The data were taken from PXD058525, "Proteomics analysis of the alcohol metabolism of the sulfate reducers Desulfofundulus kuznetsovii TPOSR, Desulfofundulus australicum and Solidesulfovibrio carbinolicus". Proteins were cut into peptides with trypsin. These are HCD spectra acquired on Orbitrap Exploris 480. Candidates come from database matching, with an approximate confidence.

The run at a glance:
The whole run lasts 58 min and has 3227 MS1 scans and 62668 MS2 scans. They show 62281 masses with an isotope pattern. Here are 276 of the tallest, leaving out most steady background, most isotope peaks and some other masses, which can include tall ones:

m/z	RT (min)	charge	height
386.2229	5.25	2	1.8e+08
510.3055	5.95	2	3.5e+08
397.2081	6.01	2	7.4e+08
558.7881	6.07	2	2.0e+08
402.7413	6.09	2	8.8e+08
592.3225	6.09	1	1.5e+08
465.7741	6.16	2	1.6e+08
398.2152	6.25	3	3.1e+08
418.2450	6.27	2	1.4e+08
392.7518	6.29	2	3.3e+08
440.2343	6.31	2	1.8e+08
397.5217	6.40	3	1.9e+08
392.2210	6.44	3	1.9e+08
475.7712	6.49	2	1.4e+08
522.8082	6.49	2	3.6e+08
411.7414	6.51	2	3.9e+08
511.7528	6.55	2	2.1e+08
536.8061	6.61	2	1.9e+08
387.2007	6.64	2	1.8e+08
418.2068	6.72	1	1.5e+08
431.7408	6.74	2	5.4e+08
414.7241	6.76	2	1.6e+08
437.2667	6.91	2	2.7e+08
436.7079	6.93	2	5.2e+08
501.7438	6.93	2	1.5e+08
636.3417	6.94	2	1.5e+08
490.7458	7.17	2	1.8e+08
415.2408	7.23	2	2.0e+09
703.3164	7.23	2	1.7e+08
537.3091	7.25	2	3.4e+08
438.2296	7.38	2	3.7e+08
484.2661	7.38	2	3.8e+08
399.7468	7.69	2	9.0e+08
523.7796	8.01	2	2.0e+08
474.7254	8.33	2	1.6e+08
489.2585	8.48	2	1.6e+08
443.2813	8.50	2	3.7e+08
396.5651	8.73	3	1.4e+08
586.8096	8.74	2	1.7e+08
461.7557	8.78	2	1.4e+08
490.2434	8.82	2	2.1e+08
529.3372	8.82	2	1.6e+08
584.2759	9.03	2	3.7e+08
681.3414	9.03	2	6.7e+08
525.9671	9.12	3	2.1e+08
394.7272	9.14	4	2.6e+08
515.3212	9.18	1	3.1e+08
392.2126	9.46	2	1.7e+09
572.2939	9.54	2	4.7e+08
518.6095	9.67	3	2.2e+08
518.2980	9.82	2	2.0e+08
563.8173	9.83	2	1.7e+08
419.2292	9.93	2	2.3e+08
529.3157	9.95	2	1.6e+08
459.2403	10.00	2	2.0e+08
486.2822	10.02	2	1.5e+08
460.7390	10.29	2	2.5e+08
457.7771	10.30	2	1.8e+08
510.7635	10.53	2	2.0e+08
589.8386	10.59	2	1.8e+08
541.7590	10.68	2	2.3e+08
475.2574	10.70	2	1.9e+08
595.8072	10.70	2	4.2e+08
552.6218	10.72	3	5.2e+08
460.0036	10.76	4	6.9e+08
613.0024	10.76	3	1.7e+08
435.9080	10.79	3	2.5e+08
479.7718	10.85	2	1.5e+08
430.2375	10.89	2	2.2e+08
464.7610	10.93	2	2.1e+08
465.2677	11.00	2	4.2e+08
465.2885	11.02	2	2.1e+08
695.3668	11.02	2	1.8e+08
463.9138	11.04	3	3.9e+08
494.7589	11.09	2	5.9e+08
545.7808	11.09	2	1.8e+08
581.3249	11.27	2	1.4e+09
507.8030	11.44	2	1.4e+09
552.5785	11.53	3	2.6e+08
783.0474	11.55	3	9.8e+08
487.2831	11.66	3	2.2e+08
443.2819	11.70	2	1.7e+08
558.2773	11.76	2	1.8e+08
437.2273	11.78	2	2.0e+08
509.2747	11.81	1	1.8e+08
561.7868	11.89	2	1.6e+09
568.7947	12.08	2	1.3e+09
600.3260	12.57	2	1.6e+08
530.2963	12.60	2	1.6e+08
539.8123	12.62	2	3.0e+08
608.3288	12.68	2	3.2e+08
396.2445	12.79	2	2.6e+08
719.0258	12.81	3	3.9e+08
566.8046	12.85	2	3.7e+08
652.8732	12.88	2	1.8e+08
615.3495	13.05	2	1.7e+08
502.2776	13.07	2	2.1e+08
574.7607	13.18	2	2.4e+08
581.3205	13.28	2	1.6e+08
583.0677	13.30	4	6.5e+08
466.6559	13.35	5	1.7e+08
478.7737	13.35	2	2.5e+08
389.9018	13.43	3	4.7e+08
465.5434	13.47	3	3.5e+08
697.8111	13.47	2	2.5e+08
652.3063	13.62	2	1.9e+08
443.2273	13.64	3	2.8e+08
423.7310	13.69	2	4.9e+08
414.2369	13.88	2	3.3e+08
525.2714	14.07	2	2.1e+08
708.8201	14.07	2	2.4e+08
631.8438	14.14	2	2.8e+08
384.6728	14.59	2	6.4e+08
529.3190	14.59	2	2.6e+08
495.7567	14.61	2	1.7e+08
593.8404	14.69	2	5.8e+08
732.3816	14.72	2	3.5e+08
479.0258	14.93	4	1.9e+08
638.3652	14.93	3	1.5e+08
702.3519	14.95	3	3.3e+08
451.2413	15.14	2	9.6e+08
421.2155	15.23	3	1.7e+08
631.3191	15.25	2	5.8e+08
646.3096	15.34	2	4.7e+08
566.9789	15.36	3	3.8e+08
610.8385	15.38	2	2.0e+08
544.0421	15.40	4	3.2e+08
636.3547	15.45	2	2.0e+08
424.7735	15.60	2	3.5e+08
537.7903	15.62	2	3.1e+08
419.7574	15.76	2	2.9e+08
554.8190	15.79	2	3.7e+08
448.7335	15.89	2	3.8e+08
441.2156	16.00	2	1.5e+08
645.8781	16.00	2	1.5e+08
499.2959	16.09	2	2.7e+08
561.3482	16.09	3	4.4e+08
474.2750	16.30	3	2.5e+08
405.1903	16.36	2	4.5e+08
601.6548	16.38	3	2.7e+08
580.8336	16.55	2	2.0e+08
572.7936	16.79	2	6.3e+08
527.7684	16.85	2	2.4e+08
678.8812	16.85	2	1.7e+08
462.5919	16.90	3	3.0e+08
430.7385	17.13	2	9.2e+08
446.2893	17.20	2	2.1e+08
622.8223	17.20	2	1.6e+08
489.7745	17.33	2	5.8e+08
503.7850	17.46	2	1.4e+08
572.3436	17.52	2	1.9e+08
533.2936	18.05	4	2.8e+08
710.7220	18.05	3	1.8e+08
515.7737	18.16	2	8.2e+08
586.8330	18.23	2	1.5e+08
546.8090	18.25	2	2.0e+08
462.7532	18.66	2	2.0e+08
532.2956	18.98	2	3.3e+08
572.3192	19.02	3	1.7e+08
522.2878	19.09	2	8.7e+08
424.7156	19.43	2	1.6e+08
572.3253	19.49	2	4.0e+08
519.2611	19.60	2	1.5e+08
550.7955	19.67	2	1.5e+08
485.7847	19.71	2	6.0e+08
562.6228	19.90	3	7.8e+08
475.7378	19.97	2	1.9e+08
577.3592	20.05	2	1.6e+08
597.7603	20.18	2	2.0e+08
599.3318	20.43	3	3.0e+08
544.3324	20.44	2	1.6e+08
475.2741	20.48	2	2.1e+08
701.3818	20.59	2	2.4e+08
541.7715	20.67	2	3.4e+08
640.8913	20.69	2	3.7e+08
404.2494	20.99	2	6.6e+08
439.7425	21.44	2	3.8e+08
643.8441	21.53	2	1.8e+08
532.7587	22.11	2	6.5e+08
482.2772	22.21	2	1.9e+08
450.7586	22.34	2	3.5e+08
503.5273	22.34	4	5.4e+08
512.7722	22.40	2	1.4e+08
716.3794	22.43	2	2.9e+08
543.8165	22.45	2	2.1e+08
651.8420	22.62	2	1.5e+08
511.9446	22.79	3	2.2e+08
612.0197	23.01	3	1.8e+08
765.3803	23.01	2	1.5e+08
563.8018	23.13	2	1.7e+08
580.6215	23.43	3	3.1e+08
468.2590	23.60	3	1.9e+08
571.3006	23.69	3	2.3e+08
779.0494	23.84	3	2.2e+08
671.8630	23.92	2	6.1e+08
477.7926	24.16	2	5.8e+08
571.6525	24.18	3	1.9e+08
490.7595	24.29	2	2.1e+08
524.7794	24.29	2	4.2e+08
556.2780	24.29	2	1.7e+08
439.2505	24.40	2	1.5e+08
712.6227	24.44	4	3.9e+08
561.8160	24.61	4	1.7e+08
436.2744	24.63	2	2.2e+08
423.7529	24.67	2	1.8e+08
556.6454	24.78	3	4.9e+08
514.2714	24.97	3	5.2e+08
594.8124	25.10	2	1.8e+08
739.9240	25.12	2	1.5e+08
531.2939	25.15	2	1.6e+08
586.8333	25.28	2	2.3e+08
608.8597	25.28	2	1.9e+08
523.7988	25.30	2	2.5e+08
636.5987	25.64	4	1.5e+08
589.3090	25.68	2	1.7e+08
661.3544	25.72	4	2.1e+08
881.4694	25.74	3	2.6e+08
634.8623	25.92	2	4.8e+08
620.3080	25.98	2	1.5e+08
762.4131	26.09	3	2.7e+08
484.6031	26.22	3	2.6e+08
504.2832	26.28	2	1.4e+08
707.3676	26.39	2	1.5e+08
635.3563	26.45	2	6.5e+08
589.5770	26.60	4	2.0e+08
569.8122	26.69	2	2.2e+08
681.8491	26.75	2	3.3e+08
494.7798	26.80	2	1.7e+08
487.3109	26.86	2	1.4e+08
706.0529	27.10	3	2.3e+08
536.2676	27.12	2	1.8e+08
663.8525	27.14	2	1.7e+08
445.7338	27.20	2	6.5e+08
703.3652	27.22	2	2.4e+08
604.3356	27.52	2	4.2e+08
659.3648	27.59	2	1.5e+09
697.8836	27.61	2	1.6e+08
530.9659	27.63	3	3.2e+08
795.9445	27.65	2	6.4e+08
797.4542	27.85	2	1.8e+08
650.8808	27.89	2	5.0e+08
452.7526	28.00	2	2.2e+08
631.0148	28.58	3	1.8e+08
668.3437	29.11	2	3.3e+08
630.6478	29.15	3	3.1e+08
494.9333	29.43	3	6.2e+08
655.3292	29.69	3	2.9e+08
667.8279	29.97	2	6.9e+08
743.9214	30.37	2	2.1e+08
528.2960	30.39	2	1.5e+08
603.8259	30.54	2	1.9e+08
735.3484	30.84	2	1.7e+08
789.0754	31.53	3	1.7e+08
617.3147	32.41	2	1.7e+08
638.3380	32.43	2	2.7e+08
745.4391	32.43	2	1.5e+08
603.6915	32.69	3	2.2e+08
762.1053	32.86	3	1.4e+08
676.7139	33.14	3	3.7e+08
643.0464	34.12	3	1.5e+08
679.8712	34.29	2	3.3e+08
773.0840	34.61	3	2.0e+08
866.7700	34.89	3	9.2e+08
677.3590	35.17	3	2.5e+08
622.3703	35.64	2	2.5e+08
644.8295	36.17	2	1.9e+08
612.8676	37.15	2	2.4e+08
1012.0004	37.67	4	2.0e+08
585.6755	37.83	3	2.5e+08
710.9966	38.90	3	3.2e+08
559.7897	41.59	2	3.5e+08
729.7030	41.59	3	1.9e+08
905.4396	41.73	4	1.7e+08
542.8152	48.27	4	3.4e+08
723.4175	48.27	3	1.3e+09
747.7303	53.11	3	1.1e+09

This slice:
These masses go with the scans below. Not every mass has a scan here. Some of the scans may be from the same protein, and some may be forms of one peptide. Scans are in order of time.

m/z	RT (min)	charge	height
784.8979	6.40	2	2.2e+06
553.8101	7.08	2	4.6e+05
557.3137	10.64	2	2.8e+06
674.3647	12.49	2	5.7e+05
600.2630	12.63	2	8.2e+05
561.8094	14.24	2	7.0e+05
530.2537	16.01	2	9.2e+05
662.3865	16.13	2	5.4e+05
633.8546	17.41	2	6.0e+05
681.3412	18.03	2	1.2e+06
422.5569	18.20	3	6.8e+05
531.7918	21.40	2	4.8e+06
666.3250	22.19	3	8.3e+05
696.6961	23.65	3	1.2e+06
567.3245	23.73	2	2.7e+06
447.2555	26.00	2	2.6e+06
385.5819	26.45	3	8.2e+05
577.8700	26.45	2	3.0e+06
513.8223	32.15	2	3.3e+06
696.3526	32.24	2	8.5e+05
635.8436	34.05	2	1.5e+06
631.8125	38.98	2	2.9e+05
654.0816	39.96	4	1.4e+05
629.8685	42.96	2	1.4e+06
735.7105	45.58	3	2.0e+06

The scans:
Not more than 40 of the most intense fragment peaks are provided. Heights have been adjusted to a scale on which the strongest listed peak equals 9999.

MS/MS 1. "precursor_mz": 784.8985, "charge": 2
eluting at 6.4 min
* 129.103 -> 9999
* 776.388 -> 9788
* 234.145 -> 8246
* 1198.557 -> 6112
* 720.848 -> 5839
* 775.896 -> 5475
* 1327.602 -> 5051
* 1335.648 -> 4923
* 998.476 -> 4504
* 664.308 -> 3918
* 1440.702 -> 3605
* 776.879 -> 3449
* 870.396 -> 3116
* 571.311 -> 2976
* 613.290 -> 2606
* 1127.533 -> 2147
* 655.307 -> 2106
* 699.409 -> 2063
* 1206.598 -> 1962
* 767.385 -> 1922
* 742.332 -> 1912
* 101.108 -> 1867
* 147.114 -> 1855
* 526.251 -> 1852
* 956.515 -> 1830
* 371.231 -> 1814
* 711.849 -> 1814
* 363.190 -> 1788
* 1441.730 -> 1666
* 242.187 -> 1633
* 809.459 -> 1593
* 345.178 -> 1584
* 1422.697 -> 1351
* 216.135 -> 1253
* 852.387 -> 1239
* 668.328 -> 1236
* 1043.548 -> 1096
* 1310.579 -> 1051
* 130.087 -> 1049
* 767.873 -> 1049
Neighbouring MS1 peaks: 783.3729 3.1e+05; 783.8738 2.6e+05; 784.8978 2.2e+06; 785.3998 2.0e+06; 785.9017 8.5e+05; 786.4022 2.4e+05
Ranking:
1. KLEAEKQESYESK, almost certain, 99%
Matched peaks: 129.10 is y1-H2O; 776.39 is precursor-NH3++; 234.15 is y2; 1198.56 is y10; 720.85 is y12++; 775.90 is precursor-H2O++; 1327.60 is y11; 1335.65 is b11; 998.48 is y8; 664.31 is y11++; 1440.70 is y12; 870.40 is y7; 571.31 is b5; 613.29 is y5; 1127.53 is y9; 655.31 is y11-H2O++; 699.41 is b6; 1206.60 is b10; 742.33 is y6; 101.11 is a1; 147.11 is y1; 526.25 is y4; 956.52 is b8; 371.23 is b3; 711.85 is b12++; 363.19 is y3; 242.19 is b2; 809.46 is b7-H2O; 345.18 is y3-H2O; 1422.70 is b12; 216.14 is y2-H2O; 852.39 is y7-H2O; 668.33 is b11++; 1043.55 is b9; 1310.58 is y11-NH3; 130.09 is y1-NH3

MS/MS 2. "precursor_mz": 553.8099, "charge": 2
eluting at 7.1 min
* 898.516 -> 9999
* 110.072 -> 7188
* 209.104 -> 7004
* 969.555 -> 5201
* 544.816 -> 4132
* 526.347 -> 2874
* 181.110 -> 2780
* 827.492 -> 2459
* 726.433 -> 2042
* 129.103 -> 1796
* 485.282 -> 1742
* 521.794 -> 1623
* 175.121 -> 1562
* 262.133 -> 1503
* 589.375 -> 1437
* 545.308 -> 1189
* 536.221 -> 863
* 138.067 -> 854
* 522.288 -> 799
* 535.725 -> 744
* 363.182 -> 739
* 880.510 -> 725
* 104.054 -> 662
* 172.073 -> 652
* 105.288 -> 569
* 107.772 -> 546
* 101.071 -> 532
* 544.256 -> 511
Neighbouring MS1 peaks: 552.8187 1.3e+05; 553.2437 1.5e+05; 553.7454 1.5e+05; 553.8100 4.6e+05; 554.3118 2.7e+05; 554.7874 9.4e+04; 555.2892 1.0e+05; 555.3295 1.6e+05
Ranking:
1. HAATHSLLTR, almost certain, 99%
Matched peaks: 898.52 is y8; 110.07 is imm(H); 209.10 is b2; 969.56 is y9; 181.11 is a2; 827.49 is y7; 726.43 is y6; 485.28 is y9++; 175.12 is y1; 262.13 is b3-H2O; 589.38 is y5; 363.18 is b4-H2O; 880.51 is y8-H2O

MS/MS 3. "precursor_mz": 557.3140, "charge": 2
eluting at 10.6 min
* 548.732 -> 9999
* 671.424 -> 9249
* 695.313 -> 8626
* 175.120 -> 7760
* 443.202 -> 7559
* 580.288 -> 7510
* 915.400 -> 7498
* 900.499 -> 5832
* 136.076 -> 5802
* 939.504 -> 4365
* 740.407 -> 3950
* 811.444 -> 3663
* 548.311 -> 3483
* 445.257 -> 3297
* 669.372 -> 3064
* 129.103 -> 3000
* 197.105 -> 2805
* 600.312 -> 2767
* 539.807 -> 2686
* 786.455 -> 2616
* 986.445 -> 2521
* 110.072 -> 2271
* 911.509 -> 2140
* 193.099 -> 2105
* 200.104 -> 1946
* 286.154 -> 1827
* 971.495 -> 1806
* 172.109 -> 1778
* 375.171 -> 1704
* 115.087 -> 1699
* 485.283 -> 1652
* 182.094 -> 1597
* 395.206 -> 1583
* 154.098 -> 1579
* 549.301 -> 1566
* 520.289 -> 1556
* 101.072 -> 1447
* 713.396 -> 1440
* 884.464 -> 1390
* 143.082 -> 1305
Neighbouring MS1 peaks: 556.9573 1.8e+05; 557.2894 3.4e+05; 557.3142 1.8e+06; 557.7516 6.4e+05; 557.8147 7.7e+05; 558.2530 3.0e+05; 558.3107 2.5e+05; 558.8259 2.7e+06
Ranking:
1. GRNDLLAAQR, almost certain, 99%
Matched peaks: 671.42 is y6; 175.12 is y1; 443.20 is b4; 900.50 is y8; 939.50 is b9; 740.41 is b7; 811.44 is b8; 548.31 is precursor-H2O++; 445.26 is y4; 669.37 is b6; 197.11 is b2-NH3; 786.46 is y7; 911.51 is a9; 286.15 is y2-NH3; 115.09 is int(AA-CO); 520.29 is y9-NH3++; 101.07 is imm(Q); 143.08 is int(AA)
Probably mixed in: QAGYDGQYGR (2+, m/z 557.75): 200.10 is b2; 395.21 is y3; 580.29 is y5; 695.31 is y6; 915.40 is y8; 986.45 is y9

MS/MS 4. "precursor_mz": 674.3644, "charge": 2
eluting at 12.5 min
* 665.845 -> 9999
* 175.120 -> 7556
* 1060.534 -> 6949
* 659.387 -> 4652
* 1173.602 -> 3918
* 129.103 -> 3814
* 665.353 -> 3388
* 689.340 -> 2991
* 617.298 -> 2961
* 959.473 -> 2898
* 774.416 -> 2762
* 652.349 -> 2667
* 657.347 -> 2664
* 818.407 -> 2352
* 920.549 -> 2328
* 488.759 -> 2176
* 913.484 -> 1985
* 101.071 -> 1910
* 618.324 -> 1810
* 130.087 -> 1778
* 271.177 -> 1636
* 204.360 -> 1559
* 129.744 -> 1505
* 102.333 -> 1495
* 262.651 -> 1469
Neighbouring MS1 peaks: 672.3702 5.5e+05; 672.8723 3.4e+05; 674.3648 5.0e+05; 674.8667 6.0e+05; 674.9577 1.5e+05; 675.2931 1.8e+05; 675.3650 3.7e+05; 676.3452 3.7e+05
Ranking:
1. AAQFRDQAATLR, highly likely, 90%
Matched peaks: 665.85 is precursor-NH3++; 175.12 is y1; 1060.53 is b10; 659.39 is y6; 1173.60 is b11; 665.35 is precursor-H2O++; 689.34 is b6; 959.47 is b9; 774.42 is y7; 913.48 is y8-NH3; 101.07 is imm(Q); 271.18 is y2-NH3

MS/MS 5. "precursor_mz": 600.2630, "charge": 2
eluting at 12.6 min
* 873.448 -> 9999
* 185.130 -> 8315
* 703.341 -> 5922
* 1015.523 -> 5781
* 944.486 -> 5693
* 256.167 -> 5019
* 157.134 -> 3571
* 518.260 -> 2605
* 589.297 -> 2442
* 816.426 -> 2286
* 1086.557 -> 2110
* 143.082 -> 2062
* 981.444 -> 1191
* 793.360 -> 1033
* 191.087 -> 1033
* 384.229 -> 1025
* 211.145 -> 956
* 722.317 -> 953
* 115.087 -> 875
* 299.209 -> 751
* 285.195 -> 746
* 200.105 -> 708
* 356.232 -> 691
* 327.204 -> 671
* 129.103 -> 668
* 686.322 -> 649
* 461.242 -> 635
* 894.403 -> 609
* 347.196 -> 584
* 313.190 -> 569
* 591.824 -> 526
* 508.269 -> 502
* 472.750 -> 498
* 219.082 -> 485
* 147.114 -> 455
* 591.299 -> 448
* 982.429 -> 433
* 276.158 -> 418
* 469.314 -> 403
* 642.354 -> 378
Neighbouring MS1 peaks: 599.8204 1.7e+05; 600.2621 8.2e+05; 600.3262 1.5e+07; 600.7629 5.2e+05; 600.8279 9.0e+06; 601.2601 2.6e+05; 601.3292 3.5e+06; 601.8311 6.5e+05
Ranking:
1. SMSTAMDETAR, highly likely, 90%
Matched peaks: 981.44 is y9; 793.36 is y7; 191.09 is a2; 722.32 is y6; 894.40 is y8; 219.08 is b2
Probably mixed in: LAAAGLNAGNAEK (2+, m/z 600.33): 147.11 is y1; 185.13 is b2; 256.17 is b3; 276.16 is y2; 327.20 is b4; 347.20 is y3; 384.23 is b5; 461.24 is y4; 518.26 is y5; 589.30 is y6; 703.34 is y7; 816.43 is y8; 873.45 is y9; 944.49 is y10; 1015.52 is y11

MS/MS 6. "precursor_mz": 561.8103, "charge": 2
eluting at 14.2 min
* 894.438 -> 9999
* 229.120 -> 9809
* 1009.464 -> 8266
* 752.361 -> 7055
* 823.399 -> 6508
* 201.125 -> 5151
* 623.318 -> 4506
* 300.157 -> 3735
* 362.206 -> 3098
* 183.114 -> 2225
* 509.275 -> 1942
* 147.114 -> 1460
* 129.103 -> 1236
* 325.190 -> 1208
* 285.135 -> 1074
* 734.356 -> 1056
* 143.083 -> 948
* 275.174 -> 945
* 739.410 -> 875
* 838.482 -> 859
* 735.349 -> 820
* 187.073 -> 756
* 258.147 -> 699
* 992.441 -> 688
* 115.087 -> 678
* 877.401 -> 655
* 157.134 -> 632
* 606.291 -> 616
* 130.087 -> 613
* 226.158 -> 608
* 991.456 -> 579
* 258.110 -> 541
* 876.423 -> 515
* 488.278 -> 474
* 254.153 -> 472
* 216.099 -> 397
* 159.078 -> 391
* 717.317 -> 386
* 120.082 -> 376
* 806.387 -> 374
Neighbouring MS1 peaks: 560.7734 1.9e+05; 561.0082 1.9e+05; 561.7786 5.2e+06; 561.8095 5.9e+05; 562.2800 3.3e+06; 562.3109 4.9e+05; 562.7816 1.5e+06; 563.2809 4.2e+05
Ranking:
1. FHVHDGLGIK, highly likely, 90%
Matched peaks: 147.11 is y1; 129.10 is y1-H2O; 285.14 is b2; 739.41 is y7; 838.48 is y8; 130.09 is y1-NH3; 488.28 is y9++; 120.08 is imm(F); 806.39 is b7
Probably mixed in: LDAAENFSQK (2+, m/z 561.78): 229.12 is b2; 275.17 is y2; 300.16 is b3; 362.21 is y3; 509.28 is y4; 623.32 is y5; 752.36 is y6; 823.40 is y7; 894.44 is y8; 1009.46 is y9

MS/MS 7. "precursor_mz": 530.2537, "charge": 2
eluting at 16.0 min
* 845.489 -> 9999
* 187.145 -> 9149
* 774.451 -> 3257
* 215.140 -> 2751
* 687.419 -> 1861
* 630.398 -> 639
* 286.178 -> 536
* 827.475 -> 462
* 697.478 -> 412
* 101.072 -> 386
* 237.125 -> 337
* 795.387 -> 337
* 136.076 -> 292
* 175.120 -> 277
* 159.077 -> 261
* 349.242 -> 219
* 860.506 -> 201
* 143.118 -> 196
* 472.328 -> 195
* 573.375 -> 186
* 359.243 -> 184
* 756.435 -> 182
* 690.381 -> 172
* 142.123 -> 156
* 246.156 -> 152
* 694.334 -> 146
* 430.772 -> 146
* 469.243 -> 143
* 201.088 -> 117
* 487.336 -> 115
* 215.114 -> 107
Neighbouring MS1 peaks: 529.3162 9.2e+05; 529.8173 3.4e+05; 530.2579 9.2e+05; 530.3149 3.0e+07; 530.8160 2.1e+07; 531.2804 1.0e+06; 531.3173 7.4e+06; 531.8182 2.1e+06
Ranking:
1. TYTMQPYR, highly likely, 90%
Matched peaks: 101.07 is imm(Q); 237.13 is a2; 795.39 is y6; 136.08 is imm(Y); 175.12 is y1; 694.33 is y5
Probably mixed in: TIASGGTIIAR (2+, m/z 530.31): 215.14 is b2; 246.16 is y2; 286.18 is b3; 359.24 is y3; 472.33 is y4; 573.38 is y5; 687.42 is y7; 774.45 is y8; 845.49 is y9

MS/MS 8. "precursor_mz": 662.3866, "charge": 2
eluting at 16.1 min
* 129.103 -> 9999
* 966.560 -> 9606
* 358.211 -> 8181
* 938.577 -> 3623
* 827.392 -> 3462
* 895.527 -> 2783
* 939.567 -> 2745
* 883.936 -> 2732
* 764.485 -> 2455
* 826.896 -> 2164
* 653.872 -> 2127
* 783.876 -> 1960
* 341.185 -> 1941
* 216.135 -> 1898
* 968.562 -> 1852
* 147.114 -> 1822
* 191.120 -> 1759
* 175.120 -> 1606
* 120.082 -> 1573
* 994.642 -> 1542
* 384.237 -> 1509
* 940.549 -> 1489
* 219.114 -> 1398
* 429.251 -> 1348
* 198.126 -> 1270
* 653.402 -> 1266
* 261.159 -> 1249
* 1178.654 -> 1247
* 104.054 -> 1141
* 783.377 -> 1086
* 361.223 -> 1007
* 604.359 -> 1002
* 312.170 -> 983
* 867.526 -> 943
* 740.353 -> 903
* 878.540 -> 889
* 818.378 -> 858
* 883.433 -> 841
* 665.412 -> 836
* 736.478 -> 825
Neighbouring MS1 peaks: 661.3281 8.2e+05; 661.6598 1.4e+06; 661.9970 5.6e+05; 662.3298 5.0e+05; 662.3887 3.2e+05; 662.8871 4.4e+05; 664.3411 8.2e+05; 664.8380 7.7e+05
Ranking:
1. LNRPALVMAPNK, almost certain, 99%
Matched peaks: 129.10 is y1-H2O; 966.56 is b9; 358.21 is y3; 895.53 is b8; 764.49 is b7; 653.87 is precursor-NH3++; 341.19 is y3-NH3; 147.11 is y1; 384.24 is b3; 940.55 is y9; 429.25 is y4; 261.16 is y2; 104.05 is imm(M); 867.53 is a8; 665.41 is b6

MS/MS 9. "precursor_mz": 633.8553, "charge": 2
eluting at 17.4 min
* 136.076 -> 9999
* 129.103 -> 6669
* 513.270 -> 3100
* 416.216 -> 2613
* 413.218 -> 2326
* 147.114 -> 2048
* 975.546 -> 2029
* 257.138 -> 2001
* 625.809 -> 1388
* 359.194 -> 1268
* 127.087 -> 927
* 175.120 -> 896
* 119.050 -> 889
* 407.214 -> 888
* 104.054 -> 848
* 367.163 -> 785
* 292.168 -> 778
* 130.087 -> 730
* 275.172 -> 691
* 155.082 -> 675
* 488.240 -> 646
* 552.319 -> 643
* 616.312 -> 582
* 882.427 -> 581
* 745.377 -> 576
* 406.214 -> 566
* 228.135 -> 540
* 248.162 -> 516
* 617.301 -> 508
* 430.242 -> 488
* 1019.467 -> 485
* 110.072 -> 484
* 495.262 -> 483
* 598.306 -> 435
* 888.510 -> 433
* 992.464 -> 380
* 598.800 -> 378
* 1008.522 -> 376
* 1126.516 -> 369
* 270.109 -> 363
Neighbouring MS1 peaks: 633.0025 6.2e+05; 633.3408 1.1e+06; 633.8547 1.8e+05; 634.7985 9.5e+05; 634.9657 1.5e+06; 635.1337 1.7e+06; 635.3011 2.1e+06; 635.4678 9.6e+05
Ranking: no confident match

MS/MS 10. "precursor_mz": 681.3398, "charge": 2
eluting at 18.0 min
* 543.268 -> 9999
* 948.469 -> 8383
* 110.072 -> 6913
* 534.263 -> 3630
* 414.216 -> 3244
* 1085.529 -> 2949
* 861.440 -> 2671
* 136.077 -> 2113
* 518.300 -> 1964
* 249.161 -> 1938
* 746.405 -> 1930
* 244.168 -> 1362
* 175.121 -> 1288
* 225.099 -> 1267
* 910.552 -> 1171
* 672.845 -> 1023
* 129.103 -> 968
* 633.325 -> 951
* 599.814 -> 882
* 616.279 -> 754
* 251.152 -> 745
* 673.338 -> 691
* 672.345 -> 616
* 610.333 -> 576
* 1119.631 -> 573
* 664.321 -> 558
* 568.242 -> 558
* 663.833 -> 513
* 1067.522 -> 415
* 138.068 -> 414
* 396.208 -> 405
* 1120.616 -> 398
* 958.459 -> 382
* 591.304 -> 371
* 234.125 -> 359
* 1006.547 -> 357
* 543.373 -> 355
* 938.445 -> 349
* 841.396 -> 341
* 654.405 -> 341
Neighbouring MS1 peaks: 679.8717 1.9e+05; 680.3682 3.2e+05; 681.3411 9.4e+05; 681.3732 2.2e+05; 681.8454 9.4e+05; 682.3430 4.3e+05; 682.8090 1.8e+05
Ranking:
1. YLHSDIDTLER, almost certain, 99%
Matched peaks: 543.27 is y9++; 948.47 is y8; 110.07 is imm(H); 534.26 is y9-H2O++; 414.22 is b3; 1085.53 is y9; 861.44 is y7; 136.08 is imm(Y); 518.30 is y4; 249.16 is a2; 746.41 is y6; 175.12 is y1; 225.10 is int(HS); 633.33 is y5; 599.81 is y10++; 616.28 is b5; 251.15 is int(LH); 672.35 is precursor-H2O++; 1067.52 is y9-H2O; 396.21 is b3-H2O; 591.30 is y10-NH3++

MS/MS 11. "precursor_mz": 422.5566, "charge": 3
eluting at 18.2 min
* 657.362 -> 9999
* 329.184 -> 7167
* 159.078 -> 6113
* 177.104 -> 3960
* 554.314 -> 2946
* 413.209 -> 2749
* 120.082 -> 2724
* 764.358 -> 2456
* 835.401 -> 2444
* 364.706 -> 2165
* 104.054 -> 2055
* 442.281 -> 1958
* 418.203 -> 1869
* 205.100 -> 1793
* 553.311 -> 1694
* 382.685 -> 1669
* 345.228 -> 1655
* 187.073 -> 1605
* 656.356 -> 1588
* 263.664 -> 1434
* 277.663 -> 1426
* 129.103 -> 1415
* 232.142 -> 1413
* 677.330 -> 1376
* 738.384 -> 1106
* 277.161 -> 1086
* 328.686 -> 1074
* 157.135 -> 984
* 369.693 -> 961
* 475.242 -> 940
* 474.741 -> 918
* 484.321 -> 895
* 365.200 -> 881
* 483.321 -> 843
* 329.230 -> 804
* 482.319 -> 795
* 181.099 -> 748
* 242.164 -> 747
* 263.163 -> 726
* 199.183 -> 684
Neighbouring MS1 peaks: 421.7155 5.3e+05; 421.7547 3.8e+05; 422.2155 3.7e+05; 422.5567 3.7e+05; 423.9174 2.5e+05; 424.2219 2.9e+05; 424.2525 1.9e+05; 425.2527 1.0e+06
Ranking:
1. GFLLASGDDSRK, highly likely, 90%
Matched peaks: 329.18 is int(LASG); 177.10 is a2; 120.08 is imm(F); 764.36 is y7; 835.40 is y8; 418.20 is y8++; 205.10 is b2; 382.69 is y7++; 129.10 is y1-H2O; 677.33 is y6

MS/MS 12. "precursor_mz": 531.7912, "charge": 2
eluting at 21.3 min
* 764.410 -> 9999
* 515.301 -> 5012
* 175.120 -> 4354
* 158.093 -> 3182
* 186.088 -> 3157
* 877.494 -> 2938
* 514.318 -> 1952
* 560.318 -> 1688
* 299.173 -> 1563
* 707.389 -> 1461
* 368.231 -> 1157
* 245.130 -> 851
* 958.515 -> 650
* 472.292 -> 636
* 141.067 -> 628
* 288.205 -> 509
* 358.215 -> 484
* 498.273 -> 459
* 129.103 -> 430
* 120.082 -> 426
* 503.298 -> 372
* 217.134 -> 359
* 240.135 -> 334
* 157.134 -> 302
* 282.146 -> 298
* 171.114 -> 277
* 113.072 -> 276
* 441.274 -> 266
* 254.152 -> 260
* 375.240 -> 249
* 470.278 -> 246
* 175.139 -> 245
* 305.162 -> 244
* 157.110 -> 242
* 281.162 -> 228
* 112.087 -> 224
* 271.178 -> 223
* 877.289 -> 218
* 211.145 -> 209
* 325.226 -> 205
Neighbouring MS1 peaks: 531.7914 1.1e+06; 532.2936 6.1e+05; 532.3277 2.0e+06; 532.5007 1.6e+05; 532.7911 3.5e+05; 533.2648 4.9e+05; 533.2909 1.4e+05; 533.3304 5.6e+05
Ranking:
1. NAIGFGSQIR, almost certain, 99%
Matched peaks: 764.41 is y7; 175.12 is y1; 158.09 is a2; 186.09 is b2; 877.49 is y8; 560.32 is y5; 299.17 is b3; 707.39 is y6; 288.21 is y2; 120.08 is imm(F); 503.30 is y4; 282.15 is b3-NH3; 171.11 is int(IG); 157.11 is y1-H2O; 281.16 is b3-H2O; 112.09 is imm(R-NH3); 271.18 is a3

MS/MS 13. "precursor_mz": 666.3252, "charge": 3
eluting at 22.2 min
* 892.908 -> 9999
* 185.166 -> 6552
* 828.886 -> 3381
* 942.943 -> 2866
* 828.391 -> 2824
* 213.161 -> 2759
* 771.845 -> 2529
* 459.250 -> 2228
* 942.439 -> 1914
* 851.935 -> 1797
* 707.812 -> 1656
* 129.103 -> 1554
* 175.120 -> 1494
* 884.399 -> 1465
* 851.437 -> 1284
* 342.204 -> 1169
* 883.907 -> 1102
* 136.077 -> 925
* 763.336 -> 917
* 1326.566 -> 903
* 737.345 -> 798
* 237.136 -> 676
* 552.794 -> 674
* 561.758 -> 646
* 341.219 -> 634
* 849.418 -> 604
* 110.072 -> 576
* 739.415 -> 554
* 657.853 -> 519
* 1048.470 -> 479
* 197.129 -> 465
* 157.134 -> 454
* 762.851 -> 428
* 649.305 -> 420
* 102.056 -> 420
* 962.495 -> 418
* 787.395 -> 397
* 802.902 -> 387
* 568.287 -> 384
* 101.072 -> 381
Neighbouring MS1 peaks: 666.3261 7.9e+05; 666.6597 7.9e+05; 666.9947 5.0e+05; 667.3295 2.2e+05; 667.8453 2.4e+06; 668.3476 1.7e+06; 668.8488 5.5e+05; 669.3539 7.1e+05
Ranking:
1. LVEIQYERNDYDFHR, almost certain, 99%
Matched peaks: 892.91 is y13++; 185.17 is a2; 828.89 is y12++ M+1; 942.94 is y14++ M+1; 828.39 is y12++; 213.16 is b2; 771.85 is y11++; 459.25 is y3; 942.44 is y14++; 707.81 is y10++; 175.12 is y1; 884.40 is y13-NH3++; 342.20 is b3; 883.91 is y13-H2O++; 136.08 is imm(Y); 763.34 is y11-NH3++; 737.35 is y5; 561.76 is y8++; 110.07 is imm(H); 102.06 is imm(E); 101.07 is imm(Q)

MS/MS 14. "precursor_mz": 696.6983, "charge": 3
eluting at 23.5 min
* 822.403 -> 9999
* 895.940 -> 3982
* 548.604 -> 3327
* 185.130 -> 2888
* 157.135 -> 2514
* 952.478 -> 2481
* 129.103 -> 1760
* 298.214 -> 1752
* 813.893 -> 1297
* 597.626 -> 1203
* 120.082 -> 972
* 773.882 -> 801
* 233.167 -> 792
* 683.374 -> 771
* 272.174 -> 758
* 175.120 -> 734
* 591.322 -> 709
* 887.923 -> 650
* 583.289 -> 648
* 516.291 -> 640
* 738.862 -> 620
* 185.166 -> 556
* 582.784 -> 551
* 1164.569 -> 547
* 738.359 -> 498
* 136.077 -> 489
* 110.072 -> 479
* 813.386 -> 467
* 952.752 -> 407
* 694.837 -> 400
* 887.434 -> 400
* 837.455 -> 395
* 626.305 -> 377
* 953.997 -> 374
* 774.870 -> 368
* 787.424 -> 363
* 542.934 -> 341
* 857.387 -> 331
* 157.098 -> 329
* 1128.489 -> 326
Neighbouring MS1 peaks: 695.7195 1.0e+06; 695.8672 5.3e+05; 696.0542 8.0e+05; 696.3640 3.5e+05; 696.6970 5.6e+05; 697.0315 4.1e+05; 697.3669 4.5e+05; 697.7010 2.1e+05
Ranking:
1. AIIFPASHYVSDRDNLNR, almost certain, 99%
Matched peaks: 822.40 is y14++; 895.94 is y15++; 185.13 is b2; 157.14 is a2; 952.48 is y16++; 298.21 is b3; 813.89 is y14-NH3++; 597.63 is y15+++; 120.08 is imm(F); 773.88 is y13++; 175.12 is y1; 516.29 is y4; 738.86 is y12++ M+1; 738.36 is y12++; 136.08 is imm(Y); 110.07 is imm(H); 813.39 is y14-H2O++; 694.84 is y11++; 887.43 is y15-NH3++; 837.46 is b8; 626.31 is y10++; 787.42 is y6

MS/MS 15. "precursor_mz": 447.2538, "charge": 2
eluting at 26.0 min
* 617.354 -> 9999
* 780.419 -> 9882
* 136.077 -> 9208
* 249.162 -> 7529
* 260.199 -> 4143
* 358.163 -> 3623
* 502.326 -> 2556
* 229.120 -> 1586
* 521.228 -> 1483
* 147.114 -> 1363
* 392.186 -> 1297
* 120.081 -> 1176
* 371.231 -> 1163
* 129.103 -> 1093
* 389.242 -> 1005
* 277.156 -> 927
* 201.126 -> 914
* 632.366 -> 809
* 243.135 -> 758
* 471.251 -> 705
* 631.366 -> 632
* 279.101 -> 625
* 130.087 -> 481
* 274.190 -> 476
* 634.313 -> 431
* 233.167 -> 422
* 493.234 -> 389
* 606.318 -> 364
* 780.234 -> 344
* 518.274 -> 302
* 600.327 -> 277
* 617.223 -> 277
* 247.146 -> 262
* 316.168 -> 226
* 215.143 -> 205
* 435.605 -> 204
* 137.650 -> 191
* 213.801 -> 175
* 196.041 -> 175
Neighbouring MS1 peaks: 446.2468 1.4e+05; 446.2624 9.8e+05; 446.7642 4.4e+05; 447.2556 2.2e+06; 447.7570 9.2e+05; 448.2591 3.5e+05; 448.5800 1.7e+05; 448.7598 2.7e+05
Ranking:
1. LYDLELK, almost certain, 99%
Matched peaks: 617.35 is y5; 780.42 is y6; 136.08 is imm(Y); 249.16 is a2; 260.20 is y2; 358.16 is int(DLE); 502.33 is y4; 229.12 is int(DL); 521.23 is int(YDLE); 147.11 is y1; 392.19 is b3; 371.23 is y3-H2O; 129.10 is y1-H2O; 389.24 is y3; 277.16 is b2; 201.13 is int(DL-CO); 243.14 is int(LE); 471.25 is int(DLEL); 279.10 is int(YD); 130.09 is y1-NH3; 634.31 is b5; 606.32 is a5; 600.33 is y5-NH3

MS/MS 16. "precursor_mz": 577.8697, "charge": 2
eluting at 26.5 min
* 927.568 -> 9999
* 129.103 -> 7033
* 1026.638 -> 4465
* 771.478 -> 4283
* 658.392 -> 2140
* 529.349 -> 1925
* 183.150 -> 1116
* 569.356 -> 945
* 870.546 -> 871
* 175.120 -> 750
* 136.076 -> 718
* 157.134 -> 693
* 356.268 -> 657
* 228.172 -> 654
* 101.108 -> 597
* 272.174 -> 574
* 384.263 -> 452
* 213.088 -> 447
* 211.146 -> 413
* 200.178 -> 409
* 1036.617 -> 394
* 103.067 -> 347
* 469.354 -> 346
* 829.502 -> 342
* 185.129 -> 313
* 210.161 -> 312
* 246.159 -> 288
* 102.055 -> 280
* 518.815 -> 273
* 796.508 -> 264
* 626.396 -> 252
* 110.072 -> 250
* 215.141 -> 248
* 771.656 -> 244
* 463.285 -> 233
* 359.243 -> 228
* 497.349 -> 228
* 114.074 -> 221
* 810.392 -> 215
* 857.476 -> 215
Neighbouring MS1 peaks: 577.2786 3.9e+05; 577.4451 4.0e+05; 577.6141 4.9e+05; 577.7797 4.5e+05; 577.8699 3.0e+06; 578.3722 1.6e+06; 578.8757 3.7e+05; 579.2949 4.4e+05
Ranking:
1. KVGVLEGILAR, almost certain, 99%
Matched peaks: 927.57 is y9; 1026.64 is y10; 771.48 is y7; 658.39 is y6; 529.35 is y5; 569.36 is precursor-NH3++; 870.55 is y8; 175.12 is y1; 157.13 is int(LA-CO); 356.27 is a4; 228.17 is b2; 101.11 is a1; 384.26 is b4; 211.15 is b2-NH3; 200.18 is a2; 469.35 is a5; 185.13 is int(LA); 210.16 is b2-H2O; 246.16 is y2; 102.06 is imm(E); 626.40 is b6; 359.24 is y3; 497.35 is b5

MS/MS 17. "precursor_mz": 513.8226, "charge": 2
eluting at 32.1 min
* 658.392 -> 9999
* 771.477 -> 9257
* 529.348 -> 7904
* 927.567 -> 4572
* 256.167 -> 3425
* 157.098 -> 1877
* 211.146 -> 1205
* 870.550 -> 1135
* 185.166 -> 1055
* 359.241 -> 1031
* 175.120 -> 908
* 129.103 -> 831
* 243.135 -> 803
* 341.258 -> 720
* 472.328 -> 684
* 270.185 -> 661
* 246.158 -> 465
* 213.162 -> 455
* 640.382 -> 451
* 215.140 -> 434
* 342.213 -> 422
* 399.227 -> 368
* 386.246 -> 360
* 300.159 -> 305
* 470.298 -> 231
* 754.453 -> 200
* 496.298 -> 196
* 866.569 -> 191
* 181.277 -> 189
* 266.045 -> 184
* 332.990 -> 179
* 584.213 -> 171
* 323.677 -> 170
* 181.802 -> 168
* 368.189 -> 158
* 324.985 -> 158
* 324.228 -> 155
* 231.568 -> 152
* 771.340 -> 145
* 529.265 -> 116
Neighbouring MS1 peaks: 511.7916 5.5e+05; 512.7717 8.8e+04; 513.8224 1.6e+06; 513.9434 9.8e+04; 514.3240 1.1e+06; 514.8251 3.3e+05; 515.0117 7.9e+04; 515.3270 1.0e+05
Relative to scan 16, the neutral mass is about 128.09 Da lighter. Shared peaks include scan 16's y1, y2, y3, y5, y6, y7, y8 and y9. Shifted by that mass: scan 16's b4 to 256.17 (b3 here).
Ranking:
1. VGVLEGILAR, almost certain, 99%
Matched peaks: 658.39 is y6; 771.48 is y7; 529.35 is y5; 927.57 is y9; 256.17 is b3; 157.10 is b2; 870.55 is y8; 185.17 is int(VL-CO); 359.24 is y3; 175.12 is y1; 129.10 is a2; 243.14 is int(LE); 472.33 is y4; 270.19 is int(GVL); 246.16 is y2; 213.16 is int(VL); 640.38 is y6-H2O; 215.14 is int(LE-CO); 342.21 is y3-NH3; 399.23 is int(GVLE); 386.25 is y7++; 300.16 is int(LEG); 754.45 is y7-NH3

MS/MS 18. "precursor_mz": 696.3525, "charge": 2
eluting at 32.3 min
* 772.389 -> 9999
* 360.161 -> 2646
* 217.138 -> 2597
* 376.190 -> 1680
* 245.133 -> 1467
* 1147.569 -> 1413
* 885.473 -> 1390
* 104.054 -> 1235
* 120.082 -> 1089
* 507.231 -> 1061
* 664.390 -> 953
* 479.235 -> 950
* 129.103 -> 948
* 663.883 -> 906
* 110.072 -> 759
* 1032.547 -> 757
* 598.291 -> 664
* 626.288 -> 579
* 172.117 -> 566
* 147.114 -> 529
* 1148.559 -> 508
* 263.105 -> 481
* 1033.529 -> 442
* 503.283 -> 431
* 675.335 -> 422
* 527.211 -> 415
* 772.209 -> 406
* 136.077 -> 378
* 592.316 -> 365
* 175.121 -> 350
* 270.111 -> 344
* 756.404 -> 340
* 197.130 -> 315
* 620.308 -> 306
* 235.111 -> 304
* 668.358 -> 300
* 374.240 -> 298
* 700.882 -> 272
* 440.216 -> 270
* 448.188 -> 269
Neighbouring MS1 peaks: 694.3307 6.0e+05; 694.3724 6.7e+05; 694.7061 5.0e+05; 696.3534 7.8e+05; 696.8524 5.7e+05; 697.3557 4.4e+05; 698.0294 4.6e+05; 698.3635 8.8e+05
Ranking:
1. MLDFLPGDEAGVK, almost certain, 99%
Matched peaks: 772.39 is y8; 360.16 is b3; 217.14 is a2; 376.19 is int(LDF); 245.13 is b2; 1147.57 is y11; 885.47 is y9; 104.05 is imm(M); 120.08 is imm(F); 507.23 is b4; 479.24 is a4; 129.10 is y1-H2O; 1032.55 is y10; 147.11 is y1; 263.11 is int(DF); 503.28 is y5; 675.34 is y7; 527.21 is int(PGDEAG); 270.11 is int(PGD); 235.11 is int(DF-CO); 374.24 is y4

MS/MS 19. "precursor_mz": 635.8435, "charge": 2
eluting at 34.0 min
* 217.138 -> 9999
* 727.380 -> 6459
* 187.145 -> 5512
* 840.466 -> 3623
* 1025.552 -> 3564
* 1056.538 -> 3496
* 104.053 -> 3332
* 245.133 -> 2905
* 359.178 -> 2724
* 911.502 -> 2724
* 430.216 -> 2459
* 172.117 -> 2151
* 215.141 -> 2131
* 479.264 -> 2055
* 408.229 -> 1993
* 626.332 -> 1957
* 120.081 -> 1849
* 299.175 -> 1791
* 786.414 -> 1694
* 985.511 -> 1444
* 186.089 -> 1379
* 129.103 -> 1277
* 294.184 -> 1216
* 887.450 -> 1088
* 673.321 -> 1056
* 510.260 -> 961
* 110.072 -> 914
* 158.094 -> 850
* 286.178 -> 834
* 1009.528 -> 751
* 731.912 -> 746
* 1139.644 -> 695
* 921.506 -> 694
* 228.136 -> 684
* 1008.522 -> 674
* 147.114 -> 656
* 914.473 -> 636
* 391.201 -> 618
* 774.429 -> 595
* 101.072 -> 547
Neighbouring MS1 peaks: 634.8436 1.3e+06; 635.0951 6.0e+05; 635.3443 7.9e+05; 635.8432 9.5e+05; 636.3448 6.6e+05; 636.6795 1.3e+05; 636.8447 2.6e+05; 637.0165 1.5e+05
Ranking:
1. TLAAQLYSEFK, almost certain, 99%
Matched peaks: 187.15 is a2; 1056.54 is y9; 215.14 is b2; 120.08 is imm(F); 786.41 is y6; 985.51 is y8; 129.10 is y1-H2O; 294.18 is y2; 673.32 is y5; 510.26 is y4; 286.18 is b3; 147.11 is y1; 914.47 is y7; 101.07 is imm(Q)
Probably mixed in: MLNAITFANFK (2+, m/z 635.34): 245.13 is b2; 359.18 is b3; 408.23 is y3; 430.22 is b4; 479.26 is y4; 626.33 is y5; 727.38 is y6; 840.47 is y7; 911.50 is y8; 1025.55 is y9

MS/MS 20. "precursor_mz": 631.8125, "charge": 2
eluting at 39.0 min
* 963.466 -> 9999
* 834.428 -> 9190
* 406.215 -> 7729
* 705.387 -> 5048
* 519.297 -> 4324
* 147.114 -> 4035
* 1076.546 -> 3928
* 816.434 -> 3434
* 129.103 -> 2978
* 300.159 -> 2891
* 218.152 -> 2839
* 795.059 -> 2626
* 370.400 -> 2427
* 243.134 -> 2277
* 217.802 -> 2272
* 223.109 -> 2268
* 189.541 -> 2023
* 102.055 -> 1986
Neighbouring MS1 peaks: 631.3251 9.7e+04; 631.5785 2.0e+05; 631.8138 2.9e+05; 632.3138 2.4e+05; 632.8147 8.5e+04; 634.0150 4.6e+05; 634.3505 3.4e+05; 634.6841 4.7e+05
Ranking:
1. ADLEEWLGMAK, almost certain, 99%
Matched peaks: 963.47 is y8; 834.43 is y7; 406.22 is y4; 705.39 is y6; 519.30 is y5; 147.11 is y1; 1076.55 is y9; 129.10 is y1-H2O; 300.16 is b3; 218.15 is y2; 243.13 is int(LE); 102.06 is imm(E)

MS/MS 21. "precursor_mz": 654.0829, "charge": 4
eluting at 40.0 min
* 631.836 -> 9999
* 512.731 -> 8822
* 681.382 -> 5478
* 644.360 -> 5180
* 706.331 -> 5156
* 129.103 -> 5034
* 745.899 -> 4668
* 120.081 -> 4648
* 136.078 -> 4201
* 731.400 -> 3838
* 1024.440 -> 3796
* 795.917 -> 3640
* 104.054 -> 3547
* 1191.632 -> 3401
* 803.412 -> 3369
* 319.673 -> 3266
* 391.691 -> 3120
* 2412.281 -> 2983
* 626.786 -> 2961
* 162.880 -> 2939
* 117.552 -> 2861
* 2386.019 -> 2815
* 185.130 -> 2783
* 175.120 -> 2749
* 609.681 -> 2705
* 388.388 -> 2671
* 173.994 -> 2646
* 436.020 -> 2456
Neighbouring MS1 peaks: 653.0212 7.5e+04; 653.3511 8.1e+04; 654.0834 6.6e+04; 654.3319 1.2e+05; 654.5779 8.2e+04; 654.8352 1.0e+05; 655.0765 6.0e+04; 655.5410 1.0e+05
Ranking:
1. DHRTGVDAGDVEAVLDGDLDKFIR, about even, 60%
Matched peaks: 512.73 is b10++; 681.38 is y12++; 745.90 is y13++; 120.08 is imm(F); 1024.44 is b10; 1191.63 is y10; 626.79 is b12++; 175.12 is y1

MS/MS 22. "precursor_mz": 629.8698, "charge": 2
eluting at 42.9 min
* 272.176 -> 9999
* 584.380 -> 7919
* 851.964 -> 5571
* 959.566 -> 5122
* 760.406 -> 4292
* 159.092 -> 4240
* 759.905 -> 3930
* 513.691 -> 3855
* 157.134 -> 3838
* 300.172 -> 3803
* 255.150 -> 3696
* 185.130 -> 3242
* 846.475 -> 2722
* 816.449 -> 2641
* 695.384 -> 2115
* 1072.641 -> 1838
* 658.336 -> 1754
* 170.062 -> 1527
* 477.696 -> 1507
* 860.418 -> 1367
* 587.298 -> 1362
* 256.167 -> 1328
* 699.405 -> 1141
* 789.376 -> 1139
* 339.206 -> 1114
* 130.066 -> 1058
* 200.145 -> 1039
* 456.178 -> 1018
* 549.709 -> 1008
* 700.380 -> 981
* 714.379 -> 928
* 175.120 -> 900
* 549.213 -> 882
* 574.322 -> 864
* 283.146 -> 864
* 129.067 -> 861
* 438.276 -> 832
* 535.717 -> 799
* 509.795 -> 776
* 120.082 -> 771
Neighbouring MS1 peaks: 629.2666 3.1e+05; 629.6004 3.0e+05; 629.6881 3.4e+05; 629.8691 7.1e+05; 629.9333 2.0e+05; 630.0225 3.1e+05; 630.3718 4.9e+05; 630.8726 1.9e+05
Ranking:
1. WLLFDPQLVK, almost certain, 99%
Matched peaks: 272.18 is a2; 584.38 is y5; 959.57 is y8; 159.09 is imm(W); 300.17 is b2; 846.48 is y7; 1072.64 is y9; 699.41 is y6; 339.21 is int(PQL); 438.28 is int(PQLV); 120.08 is imm(F)

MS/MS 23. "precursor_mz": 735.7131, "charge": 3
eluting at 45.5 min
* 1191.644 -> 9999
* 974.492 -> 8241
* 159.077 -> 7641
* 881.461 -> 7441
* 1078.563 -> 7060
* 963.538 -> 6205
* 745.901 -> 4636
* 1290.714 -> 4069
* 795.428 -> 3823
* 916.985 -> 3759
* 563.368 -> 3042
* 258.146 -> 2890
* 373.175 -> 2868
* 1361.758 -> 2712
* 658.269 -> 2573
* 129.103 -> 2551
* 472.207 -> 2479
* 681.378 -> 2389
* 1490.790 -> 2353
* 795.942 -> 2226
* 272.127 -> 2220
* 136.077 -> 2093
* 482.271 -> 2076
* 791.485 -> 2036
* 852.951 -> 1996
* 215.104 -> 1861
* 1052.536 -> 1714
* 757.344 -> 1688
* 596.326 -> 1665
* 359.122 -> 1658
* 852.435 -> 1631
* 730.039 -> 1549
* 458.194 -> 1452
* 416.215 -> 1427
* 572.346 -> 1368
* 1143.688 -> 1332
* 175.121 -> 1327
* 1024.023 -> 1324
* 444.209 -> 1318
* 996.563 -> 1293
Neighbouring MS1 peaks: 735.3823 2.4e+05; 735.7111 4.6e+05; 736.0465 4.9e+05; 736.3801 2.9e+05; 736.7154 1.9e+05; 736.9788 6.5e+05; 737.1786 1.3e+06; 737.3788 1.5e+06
Ranking:
1. TGVDAGDVEAVLDGDLDKFIR, almost certain, 99%
Matched peaks: 1191.64 is y10; 974.49 is y18++; 159.08 is b2; 881.46 is y16++; 1078.56 is y9; 963.54 is y8; 745.90 is y13++; 1290.71 is y11; 795.43 is y14++; 916.99 is y17++; 563.37 is y4; 258.15 is b3; 373.18 is b4; 1361.76 is y12; 681.38 is y12++; 1490.79 is y13; 272.13 is int(GVD); 482.27 is y8++; 791.49 is y6; 852.95 is y15++; 215.10 is int(VD); 1052.54 is y20++; 596.33 is y10++; 359.12 is int(DAGD); 730.04 is precursor-NH3+++; 416.22 is a5; 175.12 is y1; 1024.02 is y19++; 444.21 is b5

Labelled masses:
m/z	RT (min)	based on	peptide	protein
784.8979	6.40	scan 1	KLEAEKQESYESK	prfB
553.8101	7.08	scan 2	HAATHSLLTR	uvrB
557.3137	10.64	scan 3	GRNDLLAAQR	uvrB
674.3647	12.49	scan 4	AAQFRDQAATLR	uvrB
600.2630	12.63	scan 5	SMSTAMDETAR	uvrB
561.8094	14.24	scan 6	FHVHDGLGIK	Phenylphosphate carboxylase subunit delta (A0A4P6HMF2)
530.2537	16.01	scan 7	TYTMQPYR	prfB
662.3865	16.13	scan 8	LNRPALVMAPNK	uvrB
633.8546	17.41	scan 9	not assigned	-
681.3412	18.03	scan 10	YLHSDIDTLER	uvrB
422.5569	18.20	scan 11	GFLLASGDDSRK	prfB
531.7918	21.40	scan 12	NAIGFGSQIR	prfB
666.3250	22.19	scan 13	LVEIQYERNDYDFHR	uvrB
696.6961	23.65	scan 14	AIIFPASHYVSDRDNLNR	uvrB
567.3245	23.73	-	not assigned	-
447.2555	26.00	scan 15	LYDLELK	prfB
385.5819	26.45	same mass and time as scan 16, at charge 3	KVGVLEGILAR	Phenylphosphate carboxylase subunit delta (A0A4P6HMF2)
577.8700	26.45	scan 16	KVGVLEGILAR	Phenylphosphate carboxylase subunit delta (A0A4P6HMF2)
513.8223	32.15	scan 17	VGVLEGILAR	Phenylphosphate carboxylase subunit delta (A0A4P6HMF2)
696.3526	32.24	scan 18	MLDFLPGDEAGVK	prfB
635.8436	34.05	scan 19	TLAAQLYSEFK	uvrB
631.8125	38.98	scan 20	ADLEEWLGMAK	prfB
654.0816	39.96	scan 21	DHRTGVDAGDVEAVLDGDLDKFIR (uncertain)	prfB, if the peptide is right
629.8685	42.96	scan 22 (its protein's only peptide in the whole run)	WLLFDPQLVK	Aquaporin (A0A4P6HRW0) (rests on one peptide)
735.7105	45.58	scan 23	TGVDAGDVEAVLDGDLDKFIR	prfB

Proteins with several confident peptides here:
- Scans 1, 7, 11, 12, 15, 18, 20 and 23: 8 peptides of Peptide chain release factor 2 (prfB, A0A4P6HL41, Solidesulfovibrio carbinolicus). These scans cover residues 75-85, 161-173, 291-328 and 335-367 of its 367 residues. Scan 21 may belong here too.
- Scans 2, 3, 4, 5, 8, 10, 13, 14 and 19: 9 peptides of UvrABC system protein B (uvrB, A0A4P6HKY5, Solidesulfovibrio carbinolicus). These scans cover residues 54-76, 122-131, 174-188, 239-256, 274-283, 473-483, 558-568 and 667-678 of its 685 residues.
- Scans 6, 16 and 17: 3 peptides of Phenylphosphate carboxylase subunit delta (C3Y92_11955, A0A4P6HMF2, Solidesulfovibrio carbinolicus). These scans cover residues 43-52 and 91-101 of its 178 residues.